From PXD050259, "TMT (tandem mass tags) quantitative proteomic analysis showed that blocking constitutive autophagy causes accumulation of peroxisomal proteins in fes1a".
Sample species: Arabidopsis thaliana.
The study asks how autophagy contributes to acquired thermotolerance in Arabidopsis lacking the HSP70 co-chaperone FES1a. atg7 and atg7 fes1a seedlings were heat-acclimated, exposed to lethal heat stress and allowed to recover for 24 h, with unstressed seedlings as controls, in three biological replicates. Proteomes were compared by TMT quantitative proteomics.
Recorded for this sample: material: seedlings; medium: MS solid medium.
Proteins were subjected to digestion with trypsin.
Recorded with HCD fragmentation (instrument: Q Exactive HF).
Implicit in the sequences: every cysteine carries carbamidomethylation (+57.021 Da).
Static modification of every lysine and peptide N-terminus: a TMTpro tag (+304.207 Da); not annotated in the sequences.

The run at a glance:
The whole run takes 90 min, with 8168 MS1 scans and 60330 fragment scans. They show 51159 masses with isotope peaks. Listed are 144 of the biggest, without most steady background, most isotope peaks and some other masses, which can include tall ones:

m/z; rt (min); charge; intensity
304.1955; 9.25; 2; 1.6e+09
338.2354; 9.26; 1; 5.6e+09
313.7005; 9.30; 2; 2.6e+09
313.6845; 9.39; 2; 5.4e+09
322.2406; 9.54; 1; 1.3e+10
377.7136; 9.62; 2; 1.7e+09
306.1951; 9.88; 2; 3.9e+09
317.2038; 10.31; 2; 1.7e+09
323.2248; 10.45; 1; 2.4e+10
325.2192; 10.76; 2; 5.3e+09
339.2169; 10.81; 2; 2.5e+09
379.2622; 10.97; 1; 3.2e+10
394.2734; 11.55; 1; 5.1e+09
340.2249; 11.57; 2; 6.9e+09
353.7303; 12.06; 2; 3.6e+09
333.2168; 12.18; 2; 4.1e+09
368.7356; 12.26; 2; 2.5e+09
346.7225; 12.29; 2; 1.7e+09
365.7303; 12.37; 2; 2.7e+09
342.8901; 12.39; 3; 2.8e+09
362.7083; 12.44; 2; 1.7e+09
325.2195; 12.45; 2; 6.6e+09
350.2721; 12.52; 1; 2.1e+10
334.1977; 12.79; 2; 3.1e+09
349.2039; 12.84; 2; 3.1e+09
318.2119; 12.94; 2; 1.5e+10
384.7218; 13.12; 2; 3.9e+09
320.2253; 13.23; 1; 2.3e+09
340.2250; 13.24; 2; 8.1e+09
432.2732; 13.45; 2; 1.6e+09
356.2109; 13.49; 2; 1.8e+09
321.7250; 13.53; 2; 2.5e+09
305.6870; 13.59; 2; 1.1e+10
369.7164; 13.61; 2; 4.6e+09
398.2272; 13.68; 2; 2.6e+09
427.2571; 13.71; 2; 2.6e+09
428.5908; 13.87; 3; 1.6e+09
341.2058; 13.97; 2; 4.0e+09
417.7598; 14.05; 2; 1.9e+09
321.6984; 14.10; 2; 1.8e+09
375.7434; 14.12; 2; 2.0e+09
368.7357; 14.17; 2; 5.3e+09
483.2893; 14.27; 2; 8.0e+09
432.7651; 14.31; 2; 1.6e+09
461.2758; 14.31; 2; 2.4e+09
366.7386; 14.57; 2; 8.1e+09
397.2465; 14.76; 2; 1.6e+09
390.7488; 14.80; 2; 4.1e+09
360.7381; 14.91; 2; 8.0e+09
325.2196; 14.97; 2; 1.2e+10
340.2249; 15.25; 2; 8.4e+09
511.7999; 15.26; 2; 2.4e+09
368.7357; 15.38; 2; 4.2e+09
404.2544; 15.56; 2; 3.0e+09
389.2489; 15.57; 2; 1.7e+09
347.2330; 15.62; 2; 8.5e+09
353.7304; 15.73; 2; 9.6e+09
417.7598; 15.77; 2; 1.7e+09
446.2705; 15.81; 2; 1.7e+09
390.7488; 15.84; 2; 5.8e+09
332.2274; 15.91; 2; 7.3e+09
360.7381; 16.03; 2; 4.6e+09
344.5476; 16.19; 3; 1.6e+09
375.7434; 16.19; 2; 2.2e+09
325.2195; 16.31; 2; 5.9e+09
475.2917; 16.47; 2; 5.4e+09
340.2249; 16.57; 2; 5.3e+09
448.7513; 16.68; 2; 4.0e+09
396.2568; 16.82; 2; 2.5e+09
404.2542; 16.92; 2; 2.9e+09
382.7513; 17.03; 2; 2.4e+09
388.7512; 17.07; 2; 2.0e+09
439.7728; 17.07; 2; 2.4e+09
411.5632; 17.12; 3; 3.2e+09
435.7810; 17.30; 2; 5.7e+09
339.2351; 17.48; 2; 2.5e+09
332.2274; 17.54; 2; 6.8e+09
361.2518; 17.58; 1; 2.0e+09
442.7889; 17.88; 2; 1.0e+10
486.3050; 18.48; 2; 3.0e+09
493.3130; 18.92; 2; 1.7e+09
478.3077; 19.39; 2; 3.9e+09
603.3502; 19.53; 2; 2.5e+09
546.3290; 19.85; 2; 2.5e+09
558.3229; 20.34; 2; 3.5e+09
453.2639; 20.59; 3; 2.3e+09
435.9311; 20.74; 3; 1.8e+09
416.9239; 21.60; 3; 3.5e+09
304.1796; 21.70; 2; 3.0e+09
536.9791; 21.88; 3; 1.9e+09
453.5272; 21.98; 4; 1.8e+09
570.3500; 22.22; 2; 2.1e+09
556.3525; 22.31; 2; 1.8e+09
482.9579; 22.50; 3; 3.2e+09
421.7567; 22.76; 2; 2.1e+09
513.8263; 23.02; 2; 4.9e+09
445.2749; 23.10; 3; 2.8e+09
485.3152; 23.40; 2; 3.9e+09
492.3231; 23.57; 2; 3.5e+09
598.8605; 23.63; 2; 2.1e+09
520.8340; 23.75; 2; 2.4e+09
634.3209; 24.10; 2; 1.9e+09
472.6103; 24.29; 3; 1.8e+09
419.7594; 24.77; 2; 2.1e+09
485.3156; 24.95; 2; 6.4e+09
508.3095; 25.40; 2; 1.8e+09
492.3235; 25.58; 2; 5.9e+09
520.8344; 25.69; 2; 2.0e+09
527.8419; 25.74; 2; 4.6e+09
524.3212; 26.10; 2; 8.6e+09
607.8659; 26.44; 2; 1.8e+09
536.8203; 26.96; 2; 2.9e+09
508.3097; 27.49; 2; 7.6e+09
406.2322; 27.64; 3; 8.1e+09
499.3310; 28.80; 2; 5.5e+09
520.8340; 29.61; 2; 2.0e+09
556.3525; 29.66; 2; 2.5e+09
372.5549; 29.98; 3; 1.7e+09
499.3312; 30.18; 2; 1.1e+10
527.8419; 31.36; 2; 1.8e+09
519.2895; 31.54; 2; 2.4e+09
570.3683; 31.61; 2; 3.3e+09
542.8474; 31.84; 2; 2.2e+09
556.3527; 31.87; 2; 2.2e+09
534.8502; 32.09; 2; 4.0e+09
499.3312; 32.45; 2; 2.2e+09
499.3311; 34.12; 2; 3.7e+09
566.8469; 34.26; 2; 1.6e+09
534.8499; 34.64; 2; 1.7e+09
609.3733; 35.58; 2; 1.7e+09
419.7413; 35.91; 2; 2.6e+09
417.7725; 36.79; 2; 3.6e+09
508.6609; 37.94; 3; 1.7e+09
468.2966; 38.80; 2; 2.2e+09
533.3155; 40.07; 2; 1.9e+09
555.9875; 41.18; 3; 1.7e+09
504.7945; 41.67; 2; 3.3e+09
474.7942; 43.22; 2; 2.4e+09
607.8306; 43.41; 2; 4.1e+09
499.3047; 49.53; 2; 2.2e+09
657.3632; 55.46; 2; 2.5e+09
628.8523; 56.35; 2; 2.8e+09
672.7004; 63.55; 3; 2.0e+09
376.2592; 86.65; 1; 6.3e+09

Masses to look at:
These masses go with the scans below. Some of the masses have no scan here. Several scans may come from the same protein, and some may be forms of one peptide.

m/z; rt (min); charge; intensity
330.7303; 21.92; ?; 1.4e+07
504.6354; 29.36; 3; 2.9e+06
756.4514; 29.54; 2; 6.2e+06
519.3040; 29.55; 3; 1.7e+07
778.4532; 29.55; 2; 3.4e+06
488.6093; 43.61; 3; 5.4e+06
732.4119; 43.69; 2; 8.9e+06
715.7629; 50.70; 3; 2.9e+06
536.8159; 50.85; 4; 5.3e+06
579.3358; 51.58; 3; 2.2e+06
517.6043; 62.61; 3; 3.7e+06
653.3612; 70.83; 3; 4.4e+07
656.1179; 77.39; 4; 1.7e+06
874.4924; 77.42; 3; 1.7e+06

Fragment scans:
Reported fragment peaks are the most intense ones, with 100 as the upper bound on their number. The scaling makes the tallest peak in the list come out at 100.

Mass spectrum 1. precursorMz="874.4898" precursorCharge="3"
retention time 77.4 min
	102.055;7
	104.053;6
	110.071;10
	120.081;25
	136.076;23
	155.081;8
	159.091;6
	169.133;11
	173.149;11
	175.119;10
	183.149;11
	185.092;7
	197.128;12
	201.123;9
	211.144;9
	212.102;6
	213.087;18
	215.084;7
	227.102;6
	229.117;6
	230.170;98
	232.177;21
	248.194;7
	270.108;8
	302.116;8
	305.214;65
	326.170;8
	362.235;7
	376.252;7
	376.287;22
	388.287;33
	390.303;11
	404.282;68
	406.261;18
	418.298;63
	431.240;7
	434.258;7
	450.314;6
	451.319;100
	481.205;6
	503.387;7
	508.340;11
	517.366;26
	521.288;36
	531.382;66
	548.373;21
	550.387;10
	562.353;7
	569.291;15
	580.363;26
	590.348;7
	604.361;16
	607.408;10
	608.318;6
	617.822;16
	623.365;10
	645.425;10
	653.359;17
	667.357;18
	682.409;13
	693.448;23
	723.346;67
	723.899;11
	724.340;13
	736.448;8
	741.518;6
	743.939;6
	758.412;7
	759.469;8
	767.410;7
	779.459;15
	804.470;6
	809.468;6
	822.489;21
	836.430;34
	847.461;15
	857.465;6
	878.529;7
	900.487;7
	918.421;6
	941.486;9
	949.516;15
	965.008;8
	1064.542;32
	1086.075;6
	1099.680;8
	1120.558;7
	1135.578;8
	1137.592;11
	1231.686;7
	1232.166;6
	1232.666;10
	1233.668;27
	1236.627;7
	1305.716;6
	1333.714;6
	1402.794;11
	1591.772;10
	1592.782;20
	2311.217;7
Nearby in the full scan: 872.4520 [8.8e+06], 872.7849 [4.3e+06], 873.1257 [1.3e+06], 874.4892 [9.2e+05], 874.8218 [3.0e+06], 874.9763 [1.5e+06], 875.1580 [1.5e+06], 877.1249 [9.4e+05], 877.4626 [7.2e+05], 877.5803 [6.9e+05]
Annotation: y1 +K = 451.319, y2 +E = 580.363, y3 +L = 693.448, y4 +E = 822.489, y7++ +TMK = 743.939, y8++ +A = 779.459, b1 +T = 406.261, b2 +D = 521.288, b3 +S = 608.318, b4 +D = 723.346, b5 +I = 836.430, b6 +I = 949.516, b7 +D = 1064.542, b8 +A = 1135.578, b9 +T = 1236.627, b11++ +MK = 900.487, b12++ +E = 965.008, b14++ +LE = 1086.075, y2-H2O = 562.353, y4-H2O = 804.470, imm(E) = 102.055, imm(M) = 104.053, intact tag = 305.214
Candidates, best first: {"TDSDIIDATMKELEK": "99%"}
From: 15-cis-phytoene desaturase, chloroplastic/chromoplastic (PDS, Q07356)

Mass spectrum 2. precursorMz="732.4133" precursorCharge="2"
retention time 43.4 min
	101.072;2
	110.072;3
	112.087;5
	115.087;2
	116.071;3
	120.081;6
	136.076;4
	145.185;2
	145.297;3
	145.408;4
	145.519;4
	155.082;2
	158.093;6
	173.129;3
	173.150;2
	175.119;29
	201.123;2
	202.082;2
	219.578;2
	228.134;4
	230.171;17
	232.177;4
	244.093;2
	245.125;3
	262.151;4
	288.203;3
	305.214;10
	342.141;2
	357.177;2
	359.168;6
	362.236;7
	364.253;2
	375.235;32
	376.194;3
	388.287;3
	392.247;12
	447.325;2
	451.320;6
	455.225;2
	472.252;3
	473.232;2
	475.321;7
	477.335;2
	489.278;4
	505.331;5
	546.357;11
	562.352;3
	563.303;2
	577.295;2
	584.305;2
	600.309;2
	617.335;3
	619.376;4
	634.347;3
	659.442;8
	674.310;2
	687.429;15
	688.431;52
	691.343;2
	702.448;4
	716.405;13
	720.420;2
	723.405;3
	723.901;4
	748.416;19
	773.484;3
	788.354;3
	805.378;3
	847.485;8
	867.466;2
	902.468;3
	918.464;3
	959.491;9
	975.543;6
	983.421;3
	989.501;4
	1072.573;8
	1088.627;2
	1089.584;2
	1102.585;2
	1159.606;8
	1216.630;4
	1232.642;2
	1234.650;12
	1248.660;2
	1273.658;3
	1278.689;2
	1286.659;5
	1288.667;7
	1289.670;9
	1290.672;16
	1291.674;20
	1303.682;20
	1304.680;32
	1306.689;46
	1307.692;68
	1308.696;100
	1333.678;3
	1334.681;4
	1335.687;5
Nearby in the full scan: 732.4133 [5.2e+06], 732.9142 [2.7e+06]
Annotation: y1 +R = 175.119, y2 +S = 262.151, y3 +N = 376.194, y4 +L = 489.278, y5 +Q = 617.335, y6 +V = 716.405, y8 +GE = 902.468, y9 +G = 959.491, y10 +L = 1072.573, b1 +S = 392.247, b2 +L = 505.331, b3 +G = 562.352, b4 +G = 619.376, b5 +E = 748.416, b6 +V = 847.485, b7 +Q = 975.543, b8 +L = 1088.627, y1-NH3 = 158.093, y2-NH3 = 245.125, y3-NH3 = 359.168, y4-NH3 = 472.252, y5-NH3 = 600.309, a1 = 364.253, a2 = 477.335, a5 = 720.420, parent-H2O++ = 723.405, parent-NH3++ = 723.901, internal LGG = 228.134, internal GGE = 244.093, internal EVQ = 357.177, imm(Q) = 101.072, imm(R-NH3) = 112.087, intact tag = 305.214
Candidates, best first: {"SLGGEVQLNSR": "99%"}
From: 15-cis-phytoene desaturase, chloroplastic/chromoplastic (PDS, Q07356)

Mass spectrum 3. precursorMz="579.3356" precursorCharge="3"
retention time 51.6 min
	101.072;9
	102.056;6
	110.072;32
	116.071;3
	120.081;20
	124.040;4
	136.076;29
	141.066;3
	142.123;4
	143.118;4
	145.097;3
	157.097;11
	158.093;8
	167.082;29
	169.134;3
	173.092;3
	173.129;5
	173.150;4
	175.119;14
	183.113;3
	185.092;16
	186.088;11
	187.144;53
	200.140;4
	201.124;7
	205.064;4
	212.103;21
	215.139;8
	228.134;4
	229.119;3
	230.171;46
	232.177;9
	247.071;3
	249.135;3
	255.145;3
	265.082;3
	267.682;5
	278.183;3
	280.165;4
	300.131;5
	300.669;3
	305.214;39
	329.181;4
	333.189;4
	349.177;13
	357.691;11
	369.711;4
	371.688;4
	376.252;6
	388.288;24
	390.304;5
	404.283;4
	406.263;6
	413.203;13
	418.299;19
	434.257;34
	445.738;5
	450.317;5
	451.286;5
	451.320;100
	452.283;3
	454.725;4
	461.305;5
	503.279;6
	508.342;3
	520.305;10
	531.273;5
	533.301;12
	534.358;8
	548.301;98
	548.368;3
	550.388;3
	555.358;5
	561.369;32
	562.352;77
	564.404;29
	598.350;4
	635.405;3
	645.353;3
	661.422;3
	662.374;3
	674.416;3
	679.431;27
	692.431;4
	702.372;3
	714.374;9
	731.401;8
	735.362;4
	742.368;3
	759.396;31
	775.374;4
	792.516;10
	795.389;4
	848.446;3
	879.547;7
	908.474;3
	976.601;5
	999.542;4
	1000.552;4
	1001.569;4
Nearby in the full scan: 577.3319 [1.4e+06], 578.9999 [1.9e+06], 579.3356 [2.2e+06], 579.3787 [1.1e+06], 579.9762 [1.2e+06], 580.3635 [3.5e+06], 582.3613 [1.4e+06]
Annotation: y1 +K = 451.320, y2 +L = 564.404, y3 +D = 679.431, y4 +L = 792.516, y5 +S = 879.547, y6 +P = 976.601, b1 +E = 434.257, b2 +N = 548.301, b3 +P = 645.353, b4 +N = 759.396, y3-H2O = 661.422, b2-NH3 = 531.273, b4-NH3 = 742.368, a1 = 406.263, a2 = 520.305, a4 = 731.401, internal PSLD = 413.203, imm(E) = 102.056, intact tag = 305.214
Candidates, best first: {"ENPNPSLDLK selected as M+1": "99%"}
From: hypothetical protein (AT9943_LOCUS7265, A0A5S9WZS5)

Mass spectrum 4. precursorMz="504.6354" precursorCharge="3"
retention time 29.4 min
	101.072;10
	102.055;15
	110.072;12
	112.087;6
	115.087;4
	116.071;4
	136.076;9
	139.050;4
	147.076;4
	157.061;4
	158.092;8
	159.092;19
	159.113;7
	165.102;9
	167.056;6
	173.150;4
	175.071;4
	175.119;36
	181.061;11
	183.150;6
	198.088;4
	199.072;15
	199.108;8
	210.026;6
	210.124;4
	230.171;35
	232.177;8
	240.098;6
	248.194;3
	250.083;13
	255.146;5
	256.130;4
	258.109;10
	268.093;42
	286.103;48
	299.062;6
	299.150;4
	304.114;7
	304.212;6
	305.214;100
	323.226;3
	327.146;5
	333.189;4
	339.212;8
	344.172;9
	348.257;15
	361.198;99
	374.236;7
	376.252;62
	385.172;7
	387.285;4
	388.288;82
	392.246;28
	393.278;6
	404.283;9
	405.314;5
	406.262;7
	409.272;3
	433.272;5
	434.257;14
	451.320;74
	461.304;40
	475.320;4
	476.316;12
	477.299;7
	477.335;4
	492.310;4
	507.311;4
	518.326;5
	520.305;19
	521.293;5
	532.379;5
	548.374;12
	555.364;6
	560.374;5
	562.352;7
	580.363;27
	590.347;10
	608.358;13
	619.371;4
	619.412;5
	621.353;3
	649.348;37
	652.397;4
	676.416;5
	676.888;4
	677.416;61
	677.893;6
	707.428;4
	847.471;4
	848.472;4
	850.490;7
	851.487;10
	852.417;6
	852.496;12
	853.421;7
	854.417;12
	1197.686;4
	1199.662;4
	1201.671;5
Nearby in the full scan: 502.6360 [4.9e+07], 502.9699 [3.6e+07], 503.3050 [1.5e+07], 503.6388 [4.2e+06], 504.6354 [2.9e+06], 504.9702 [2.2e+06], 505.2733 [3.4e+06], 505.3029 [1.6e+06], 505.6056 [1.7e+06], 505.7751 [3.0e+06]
Annotation: y1 +K = 451.320, y2 +E = 580.363, y3 +P = 677.416, y3++ = 339.212, b1 +T = 406.262, b2 +T = 507.311, b3 +T = 608.358, b4 +V = 707.428, y2-H2O = 562.352, b3-H2O = 590.347, imm(Q) = 101.072, imm(E) = 102.055, intact tag = 305.214
Candidates, best first: {"TTTVQPEK": "99%"}
From: Endoribonuclease YBEY, chloroplastic (YBEY, Q8L5Z4)

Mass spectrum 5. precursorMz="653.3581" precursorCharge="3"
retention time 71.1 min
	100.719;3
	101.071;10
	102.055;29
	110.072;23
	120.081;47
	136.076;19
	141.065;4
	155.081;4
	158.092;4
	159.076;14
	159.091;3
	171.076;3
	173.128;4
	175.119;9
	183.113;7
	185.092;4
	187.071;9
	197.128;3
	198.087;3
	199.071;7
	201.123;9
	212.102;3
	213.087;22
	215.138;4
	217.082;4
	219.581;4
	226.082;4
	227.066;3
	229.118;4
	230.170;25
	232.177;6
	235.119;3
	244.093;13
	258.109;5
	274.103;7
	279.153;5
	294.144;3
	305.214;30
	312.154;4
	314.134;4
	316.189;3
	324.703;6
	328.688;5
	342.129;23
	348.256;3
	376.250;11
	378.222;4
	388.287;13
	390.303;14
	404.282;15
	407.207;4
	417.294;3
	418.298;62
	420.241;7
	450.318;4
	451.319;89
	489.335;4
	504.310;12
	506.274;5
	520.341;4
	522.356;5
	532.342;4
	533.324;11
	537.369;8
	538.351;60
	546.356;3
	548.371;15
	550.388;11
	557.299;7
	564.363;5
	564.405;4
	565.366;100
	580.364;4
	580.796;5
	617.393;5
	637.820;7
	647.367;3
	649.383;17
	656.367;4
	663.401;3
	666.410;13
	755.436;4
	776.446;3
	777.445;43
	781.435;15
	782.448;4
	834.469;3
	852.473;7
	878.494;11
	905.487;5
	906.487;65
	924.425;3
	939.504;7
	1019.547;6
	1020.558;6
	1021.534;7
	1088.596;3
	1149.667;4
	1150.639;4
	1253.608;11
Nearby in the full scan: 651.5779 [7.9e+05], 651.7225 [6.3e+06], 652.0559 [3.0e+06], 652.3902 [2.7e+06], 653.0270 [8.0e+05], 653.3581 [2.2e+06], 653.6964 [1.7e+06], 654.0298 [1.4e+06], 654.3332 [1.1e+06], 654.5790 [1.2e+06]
Annotation: y1 +K = 451.319, y2 +S = 538.351, y3 +Q = 666.410, y4 +D = 781.435, y5 +A = 852.473, y6 +S = 939.504, b1 +L = 418.298, b2 +F = 565.366, b4 +PD = 777.445, b5 +E = 906.487, y2-H2O = 520.341, y3-NH3 = 649.383, y3-H2O++ = 324.703, y5-H2O = 834.469, b7-H2O = 1088.596, a1 = 390.303, a2 = 537.369, a5 = 878.494, internal SA-H2O = 141.065, internal SA = 159.076, internal IS-CO = 173.128, internal IS-H2O = 183.113, internal PD-CO = 185.092, internal AD = 187.071, internal IS = 201.123, internal PD = 213.087, internal DQ = 244.093, internal SAD = 274.103, internal PDE = 342.129, imm(Q) = 101.071, imm(E) = 102.055, imm(F) = 120.081, intact tag = 305.214
Candidates, best first: {"LFPDEISADQSK": "90%"}
From: 15-cis-phytoene desaturase, chloroplastic/chromoplastic (PDS, Q07356)

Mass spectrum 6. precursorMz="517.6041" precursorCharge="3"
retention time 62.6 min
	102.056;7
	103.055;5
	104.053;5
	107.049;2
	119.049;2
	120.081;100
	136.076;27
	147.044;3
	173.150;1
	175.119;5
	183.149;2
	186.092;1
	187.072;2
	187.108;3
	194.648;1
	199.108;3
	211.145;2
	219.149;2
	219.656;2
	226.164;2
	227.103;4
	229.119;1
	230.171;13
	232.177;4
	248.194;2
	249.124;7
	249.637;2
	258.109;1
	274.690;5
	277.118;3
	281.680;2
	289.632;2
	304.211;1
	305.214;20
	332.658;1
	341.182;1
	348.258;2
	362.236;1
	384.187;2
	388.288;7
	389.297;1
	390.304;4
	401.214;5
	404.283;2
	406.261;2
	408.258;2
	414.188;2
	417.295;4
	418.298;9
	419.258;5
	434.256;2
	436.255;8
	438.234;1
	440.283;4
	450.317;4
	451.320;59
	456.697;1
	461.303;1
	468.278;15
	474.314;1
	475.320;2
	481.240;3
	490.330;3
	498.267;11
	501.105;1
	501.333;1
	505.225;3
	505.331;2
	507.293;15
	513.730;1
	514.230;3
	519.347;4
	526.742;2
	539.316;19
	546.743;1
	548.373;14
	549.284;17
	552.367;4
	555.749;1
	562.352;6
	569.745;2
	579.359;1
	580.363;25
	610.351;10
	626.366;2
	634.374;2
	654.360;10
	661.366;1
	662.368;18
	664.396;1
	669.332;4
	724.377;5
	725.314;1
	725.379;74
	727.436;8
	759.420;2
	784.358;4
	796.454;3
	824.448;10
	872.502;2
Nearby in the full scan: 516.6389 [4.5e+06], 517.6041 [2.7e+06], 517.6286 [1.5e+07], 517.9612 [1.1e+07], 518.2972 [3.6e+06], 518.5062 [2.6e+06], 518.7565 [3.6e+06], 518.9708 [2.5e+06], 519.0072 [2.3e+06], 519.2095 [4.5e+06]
Annotation: y1 +R = 175.119, y3 +PE = 401.214, y4 +P = 498.267, y4++ = 249.637, y6 +GN = 669.332, y7 +D = 784.358, b1 +M = 436.255, b2 +A = 507.293, b3 +F = 654.360, y3-NH3 = 384.187, y4-NH3 = 481.240, a1 = 408.258, a3 = 626.366, imm(E) = 102.056, imm(M) = 104.053, imm(F) = 120.081, intact tag = 305.214
Candidates, best first: {"MAFLDGNPPER": "99%"}
From: 15-cis-phytoene desaturase, chloroplastic/chromoplastic (PDS, Q07356)

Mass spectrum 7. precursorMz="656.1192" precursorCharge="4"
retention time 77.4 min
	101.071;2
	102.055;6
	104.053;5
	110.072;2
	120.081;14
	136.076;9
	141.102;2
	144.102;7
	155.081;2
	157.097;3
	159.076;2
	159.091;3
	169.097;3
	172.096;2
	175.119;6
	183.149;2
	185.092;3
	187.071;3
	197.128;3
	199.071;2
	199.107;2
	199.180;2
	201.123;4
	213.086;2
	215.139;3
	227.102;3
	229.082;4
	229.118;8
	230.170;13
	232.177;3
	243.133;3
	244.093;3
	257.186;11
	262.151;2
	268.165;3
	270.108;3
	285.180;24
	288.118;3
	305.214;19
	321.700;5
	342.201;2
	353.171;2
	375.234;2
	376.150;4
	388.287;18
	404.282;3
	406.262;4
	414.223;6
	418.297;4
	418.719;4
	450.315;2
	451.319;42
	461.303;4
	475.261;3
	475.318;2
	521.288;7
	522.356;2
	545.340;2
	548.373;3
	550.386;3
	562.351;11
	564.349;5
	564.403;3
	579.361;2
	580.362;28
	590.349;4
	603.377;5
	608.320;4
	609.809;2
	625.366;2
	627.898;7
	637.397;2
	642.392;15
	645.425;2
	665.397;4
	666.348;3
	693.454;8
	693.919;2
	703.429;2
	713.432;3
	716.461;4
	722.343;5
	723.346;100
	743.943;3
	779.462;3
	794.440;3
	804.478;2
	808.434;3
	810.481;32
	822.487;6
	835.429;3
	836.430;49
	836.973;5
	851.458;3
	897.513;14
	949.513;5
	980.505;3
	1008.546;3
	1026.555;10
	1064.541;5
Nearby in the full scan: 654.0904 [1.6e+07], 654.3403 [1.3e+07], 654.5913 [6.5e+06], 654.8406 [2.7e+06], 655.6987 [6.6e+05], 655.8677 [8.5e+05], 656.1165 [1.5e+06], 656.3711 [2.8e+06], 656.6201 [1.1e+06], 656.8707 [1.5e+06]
The same neutral mass as scan 1, at another charge and at about the same time. Shared peaks include that scan's b5, b6, b7, y1, y2, y4, y7++ and y8++.
Annotation: y1 +K = 451.319, y2 +E = 580.362, y4 +EL = 822.487, y5++ +K = 627.898, y7++ +TM = 743.943, y8++ +A = 779.462, y9++ +D = 836.973, b1 +T = 406.262, b2 +D = 521.288, b3 +S = 608.320, b4 +D = 723.346, b5 +I = 836.430, b6 +I = 949.513, b7 +D = 1064.541, y2-H2O = 562.351, y4-H2O = 804.478, a5 = 808.434, internal DA-CO = 159.076, internal DA = 187.071, internal DI-CO = 201.123, internal EL-CO = 215.139, internal DI = 229.118, internal EL = 243.133, internal DAT-H2O = 270.108, internal DAT = 288.118, internal DII = 342.201, internal MK = 564.349, internal TMK = 665.397, internal TMKE = 794.440, imm(E) = 102.055, imm(M) = 104.053, intact tag = 305.214
Candidates, best first: {"TDSDIIDATMKELEK": "99%"}
From: 15-cis-phytoene desaturase, chloroplastic/chromoplastic (PDS, Q07356)

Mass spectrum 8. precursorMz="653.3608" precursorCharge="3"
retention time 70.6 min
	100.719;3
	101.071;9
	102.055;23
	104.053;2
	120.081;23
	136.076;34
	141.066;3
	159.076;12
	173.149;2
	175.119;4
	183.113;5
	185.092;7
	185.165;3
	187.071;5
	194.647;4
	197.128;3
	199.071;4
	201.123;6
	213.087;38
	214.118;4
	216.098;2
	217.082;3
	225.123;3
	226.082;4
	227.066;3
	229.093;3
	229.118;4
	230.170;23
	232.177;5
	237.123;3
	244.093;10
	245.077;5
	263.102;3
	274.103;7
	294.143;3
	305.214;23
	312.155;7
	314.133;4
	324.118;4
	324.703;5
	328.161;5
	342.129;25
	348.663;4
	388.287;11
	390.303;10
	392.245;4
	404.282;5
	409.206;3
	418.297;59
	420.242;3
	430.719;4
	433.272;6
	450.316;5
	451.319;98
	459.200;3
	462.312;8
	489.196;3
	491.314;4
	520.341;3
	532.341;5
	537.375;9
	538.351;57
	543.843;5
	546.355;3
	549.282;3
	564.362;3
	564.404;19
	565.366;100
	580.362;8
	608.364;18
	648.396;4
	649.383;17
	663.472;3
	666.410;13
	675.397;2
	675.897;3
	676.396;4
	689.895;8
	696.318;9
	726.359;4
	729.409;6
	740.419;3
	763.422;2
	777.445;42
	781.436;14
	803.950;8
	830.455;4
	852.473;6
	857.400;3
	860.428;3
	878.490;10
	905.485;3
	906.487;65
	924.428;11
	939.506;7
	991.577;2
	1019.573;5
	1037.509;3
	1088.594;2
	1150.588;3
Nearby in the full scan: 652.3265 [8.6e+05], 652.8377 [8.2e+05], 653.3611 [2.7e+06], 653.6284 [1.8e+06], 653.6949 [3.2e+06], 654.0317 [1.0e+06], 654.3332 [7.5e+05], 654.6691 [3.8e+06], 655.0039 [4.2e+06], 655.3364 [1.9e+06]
Same precursor as scan 5. The peaks in common include scan 5's b4, b5, y1, y2, y3, y4, y5 and y6.
Annotation: y1 +K = 451.319, y2 +S = 538.351, y3 +Q = 666.410, y4 +D = 781.436, y5 +A = 852.473, y6 +S = 939.506, b1 +L = 418.297, b2 +F = 565.366, b4 +PD = 777.445, b5 +E = 906.487, b6 +I = 1019.573, y2-H2O = 520.341, y3-H2O = 648.396, y3-NH3 = 649.383, y3-H2O++ = 324.703, y4-H2O = 763.422, b7-H2O = 1088.594, a1 = 390.303, a2 = 537.375, a5 = 878.490, a6 = 991.577, internal SA-H2O = 141.066, internal SA = 159.076, internal IS-H2O = 183.113, internal PD-CO = 185.092, internal AD = 187.071, internal IS = 201.123, internal PD = 213.087, internal QS = 216.098, internal DE-CO = 217.082, internal DE-H2O = 227.066, internal DQ = 244.093, internal DE = 245.077, internal SAD = 274.103, internal PDE-H2O = 324.118, internal PDE = 342.129, internal FPDE = 489.196, imm(Q) = 101.071, imm(E) = 102.055, imm(F) = 120.081, intact tag = 305.214
Candidates, best first: {"LFPDEISADQSK": "99%"}
From: 15-cis-phytoene desaturase, chloroplastic/chromoplastic (PDS, Q07356)

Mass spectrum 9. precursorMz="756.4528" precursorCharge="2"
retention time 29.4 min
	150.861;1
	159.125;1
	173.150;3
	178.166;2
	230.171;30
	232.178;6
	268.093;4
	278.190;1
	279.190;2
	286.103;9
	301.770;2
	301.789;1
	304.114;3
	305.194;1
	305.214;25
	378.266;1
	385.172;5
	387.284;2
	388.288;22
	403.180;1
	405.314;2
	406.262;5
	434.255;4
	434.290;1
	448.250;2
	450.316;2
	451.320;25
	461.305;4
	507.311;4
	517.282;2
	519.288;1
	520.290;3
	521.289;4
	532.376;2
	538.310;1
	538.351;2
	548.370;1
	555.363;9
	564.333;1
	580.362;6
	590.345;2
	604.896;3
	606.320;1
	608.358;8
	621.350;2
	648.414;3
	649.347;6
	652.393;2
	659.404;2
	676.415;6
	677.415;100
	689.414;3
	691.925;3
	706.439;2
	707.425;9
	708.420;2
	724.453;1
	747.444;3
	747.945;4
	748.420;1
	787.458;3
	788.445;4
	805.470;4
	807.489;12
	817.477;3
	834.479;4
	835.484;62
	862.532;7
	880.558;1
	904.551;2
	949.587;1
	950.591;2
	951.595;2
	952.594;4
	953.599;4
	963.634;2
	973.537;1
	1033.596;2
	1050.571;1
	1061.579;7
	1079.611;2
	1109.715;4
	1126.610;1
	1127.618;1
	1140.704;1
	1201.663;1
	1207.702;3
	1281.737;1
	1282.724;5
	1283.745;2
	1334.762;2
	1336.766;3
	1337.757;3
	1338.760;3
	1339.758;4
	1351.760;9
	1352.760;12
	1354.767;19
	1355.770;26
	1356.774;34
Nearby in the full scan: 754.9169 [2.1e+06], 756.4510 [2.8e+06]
The same neutral mass as scan 4, at another charge and at about the same time. Shared peaks include that scan's b1, b2, b3, b4, y1, y2 and y3.
Annotation: y1 +K = 451.320, y2 +E = 580.362, y3 +P = 677.415, y4 +Q = 805.470, y5 +V = 904.551, b1 +T = 406.262, b2 +T = 507.311, b3 +T = 608.358, b4 +V = 707.425, b5 +Q = 835.484, b7 +PE = 1061.579, y1-NH3 = 434.290, y3-H2O = 659.404, y4-H2O = 787.458, y4-NH3 = 788.445, b3-H2O = 590.345, b4-H2O = 689.414, b5-H2O = 817.477, a1 = 378.266, a5 = 807.489, parent-H2O++ = 747.444, intact tag = 305.214, parent-H2O++ M+1 = 747.945
Candidates, best first: {"TTTVQPEK": "99%"}
From: Endoribonuclease YBEY, chloroplastic (YBEY, Q8L5Z4)

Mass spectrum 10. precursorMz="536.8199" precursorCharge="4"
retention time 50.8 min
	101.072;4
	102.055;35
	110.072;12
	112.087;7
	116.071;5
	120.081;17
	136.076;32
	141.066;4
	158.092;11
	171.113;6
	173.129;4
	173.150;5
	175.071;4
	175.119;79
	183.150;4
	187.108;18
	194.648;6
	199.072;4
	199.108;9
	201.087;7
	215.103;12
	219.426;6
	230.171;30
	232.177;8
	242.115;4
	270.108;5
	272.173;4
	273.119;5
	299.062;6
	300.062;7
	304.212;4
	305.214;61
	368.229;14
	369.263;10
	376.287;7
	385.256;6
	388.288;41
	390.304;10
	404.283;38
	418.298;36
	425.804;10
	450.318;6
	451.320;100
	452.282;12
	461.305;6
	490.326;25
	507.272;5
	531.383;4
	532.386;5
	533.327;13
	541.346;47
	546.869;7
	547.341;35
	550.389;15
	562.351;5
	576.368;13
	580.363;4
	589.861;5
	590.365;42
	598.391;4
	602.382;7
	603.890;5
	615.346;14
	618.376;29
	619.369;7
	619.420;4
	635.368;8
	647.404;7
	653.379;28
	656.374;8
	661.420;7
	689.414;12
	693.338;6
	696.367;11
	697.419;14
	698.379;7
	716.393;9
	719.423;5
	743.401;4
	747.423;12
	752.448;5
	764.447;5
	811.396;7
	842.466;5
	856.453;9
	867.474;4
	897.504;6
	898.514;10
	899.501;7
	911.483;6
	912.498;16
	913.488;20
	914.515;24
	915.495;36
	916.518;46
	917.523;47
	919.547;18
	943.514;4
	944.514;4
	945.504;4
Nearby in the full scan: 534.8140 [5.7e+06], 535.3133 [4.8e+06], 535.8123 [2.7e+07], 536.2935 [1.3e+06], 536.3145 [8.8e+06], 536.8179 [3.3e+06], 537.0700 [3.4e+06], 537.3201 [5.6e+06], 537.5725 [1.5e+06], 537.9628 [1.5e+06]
Annotation: y1 +K = 451.320, y2 +V = 550.389, b1++ +K = 369.263, b2++ +I = 425.804, b3++ +E = 490.326, b4++ +L = 546.869, b5++ +N = 603.890, b8++ +DDG = 747.423, imm(E) = 102.055, intact tag = 305.214
Candidates, best first: {"KIELNDDGTVK": "70%"}
From: 15-cis-phytoene desaturase, chloroplastic/chromoplastic (PDS, Q07356), if the peptide is right

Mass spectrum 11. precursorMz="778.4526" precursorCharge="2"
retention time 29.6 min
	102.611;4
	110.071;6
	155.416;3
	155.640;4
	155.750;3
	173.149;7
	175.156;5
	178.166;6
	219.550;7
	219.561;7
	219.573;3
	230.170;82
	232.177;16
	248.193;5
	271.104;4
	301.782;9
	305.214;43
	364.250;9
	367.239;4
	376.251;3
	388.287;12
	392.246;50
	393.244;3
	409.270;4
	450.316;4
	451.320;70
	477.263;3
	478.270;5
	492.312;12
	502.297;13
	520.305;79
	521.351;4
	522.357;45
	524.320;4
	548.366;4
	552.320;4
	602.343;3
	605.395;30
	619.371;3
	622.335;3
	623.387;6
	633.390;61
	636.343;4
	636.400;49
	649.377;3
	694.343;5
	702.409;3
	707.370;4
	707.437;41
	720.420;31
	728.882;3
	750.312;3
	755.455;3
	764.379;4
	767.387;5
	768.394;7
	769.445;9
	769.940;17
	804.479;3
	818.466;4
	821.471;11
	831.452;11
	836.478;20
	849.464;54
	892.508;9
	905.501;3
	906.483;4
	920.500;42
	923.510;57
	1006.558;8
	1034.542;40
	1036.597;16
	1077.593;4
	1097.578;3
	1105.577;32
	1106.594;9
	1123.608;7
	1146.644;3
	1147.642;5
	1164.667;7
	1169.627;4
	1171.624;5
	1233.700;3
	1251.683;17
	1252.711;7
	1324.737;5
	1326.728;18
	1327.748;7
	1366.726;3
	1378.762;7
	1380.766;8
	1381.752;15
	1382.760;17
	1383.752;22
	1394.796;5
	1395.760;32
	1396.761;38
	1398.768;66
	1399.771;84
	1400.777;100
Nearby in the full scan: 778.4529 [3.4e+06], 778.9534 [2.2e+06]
Annotation: y1 +K = 451.320, y2 +A = 522.357, y3 +N = 636.400, y4 +A = 707.437, y5 +E = 836.478, y6 +S = 923.510, y7 +I = 1036.597, b1 +S = 392.246, b2 +Q = 520.305, b3 +I = 633.390, b4 +S = 720.420, b5 +E = 849.464, b6 +A = 920.500, b7 +N = 1034.542, b8 +A = 1105.577, y3-NH3 = 619.371, y5-H2O = 818.466, y6-H2O = 905.501, y6-NH3 = 906.483, y8-H2O = 1146.644, b2-H2O = 502.297, b4-H2O = 702.409, b5-H2O = 831.452, a1 = 364.250, a2 = 492.312, a3 = 605.395, a5 = 821.471, a6 = 892.508, a8 = 1077.593, parent-H2O++ = 769.445, parent-NH3++ = 769.940, intact tag = 305.214
Candidates, best first: {"SQISEANAK": "99%"}
From: Endoribonuclease YBEY, chloroplastic (YBEY, Q8L5Z4)

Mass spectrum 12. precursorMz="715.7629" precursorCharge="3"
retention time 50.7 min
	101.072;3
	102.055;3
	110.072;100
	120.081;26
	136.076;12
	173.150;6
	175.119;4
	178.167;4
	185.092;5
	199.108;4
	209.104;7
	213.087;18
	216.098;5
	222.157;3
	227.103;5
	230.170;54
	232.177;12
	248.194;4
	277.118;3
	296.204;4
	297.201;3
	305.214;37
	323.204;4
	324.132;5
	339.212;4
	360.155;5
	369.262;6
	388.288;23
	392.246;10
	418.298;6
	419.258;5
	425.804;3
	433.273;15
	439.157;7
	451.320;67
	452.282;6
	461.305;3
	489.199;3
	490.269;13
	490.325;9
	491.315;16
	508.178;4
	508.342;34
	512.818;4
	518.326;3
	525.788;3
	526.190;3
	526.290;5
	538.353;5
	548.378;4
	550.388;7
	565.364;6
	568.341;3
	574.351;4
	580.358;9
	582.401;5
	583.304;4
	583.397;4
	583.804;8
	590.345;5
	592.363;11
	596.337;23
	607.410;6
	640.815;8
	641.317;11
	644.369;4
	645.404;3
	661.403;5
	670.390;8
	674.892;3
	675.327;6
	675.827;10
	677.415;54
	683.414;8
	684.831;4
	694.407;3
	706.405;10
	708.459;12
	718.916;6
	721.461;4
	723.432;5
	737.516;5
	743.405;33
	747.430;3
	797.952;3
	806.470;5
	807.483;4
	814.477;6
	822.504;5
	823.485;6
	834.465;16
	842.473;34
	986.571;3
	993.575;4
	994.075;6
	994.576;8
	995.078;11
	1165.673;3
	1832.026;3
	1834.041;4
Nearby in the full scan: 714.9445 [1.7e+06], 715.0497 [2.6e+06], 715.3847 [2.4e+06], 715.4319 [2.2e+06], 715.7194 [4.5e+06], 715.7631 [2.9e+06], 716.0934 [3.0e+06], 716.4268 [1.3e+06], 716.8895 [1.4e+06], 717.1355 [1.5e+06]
Annotation: y1 +K = 451.320, y2 +V = 550.388, y4 +GT = 708.459, y5 +D = 823.485, b1 +K = 737.516, b1++ = 369.262, b2++ +I = 425.804, b3++ +E = 490.325, b6++ +LND = 661.403, b7++ +D = 718.916, b8++ +G = 747.430, b9++ +T = 797.952, b4-NH3++ = 538.353, imm(E) = 102.055, intact tag = 305.214
Candidates, best first: {"KIELNDDGTVK selected as M+1": "90%"}
From: 15-cis-phytoene desaturase, chloroplastic/chromoplastic (PDS, Q07356)

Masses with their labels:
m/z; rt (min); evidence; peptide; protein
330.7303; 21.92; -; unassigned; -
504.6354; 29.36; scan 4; TTTVQPEK; YBEY
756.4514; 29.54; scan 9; TTTVQPEK; YBEY
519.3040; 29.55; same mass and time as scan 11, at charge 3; SQISEANAK; YBEY
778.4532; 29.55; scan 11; SQISEANAK; YBEY
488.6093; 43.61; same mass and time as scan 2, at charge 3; SLGGEVQLNSR; PDS
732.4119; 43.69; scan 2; SLGGEVQLNSR; PDS
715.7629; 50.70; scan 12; KIELNDDGTVK selected as M+1; PDS
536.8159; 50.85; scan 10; KIELNDDGTVK (uncertain); PDS, if the peptide is right
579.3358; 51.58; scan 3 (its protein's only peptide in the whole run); ENPNPSLDLK selected as M+1; hypothetical protein (A0A5S9WZS5) (rests on one peptide)
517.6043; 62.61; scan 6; MAFLDGNPPER; PDS
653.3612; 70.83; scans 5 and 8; LFPDEISADQSK; PDS
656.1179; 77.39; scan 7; TDSDIIDATMKELEK; PDS
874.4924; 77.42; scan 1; TDSDIIDATMKELEK; PDS

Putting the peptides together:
- Scans 1, 2, 5, 6, 7, 8 and 12: 5 peptides of 15-cis-phytoene desaturase, chloroplastic/chromoplastic (PDS, Q07356). These scans cover residues 298-308, 319-329, 332-342 and 452-478 of its 566 residues. Scan 10 may belong here too.
- Scans 4, 9 and 11: 2 peptides of Endoribonuclease YBEY, chloroplastic (YBEY, Q8L5Z4). These scans cover residues 288-295 and 328-336 of its 584 residues.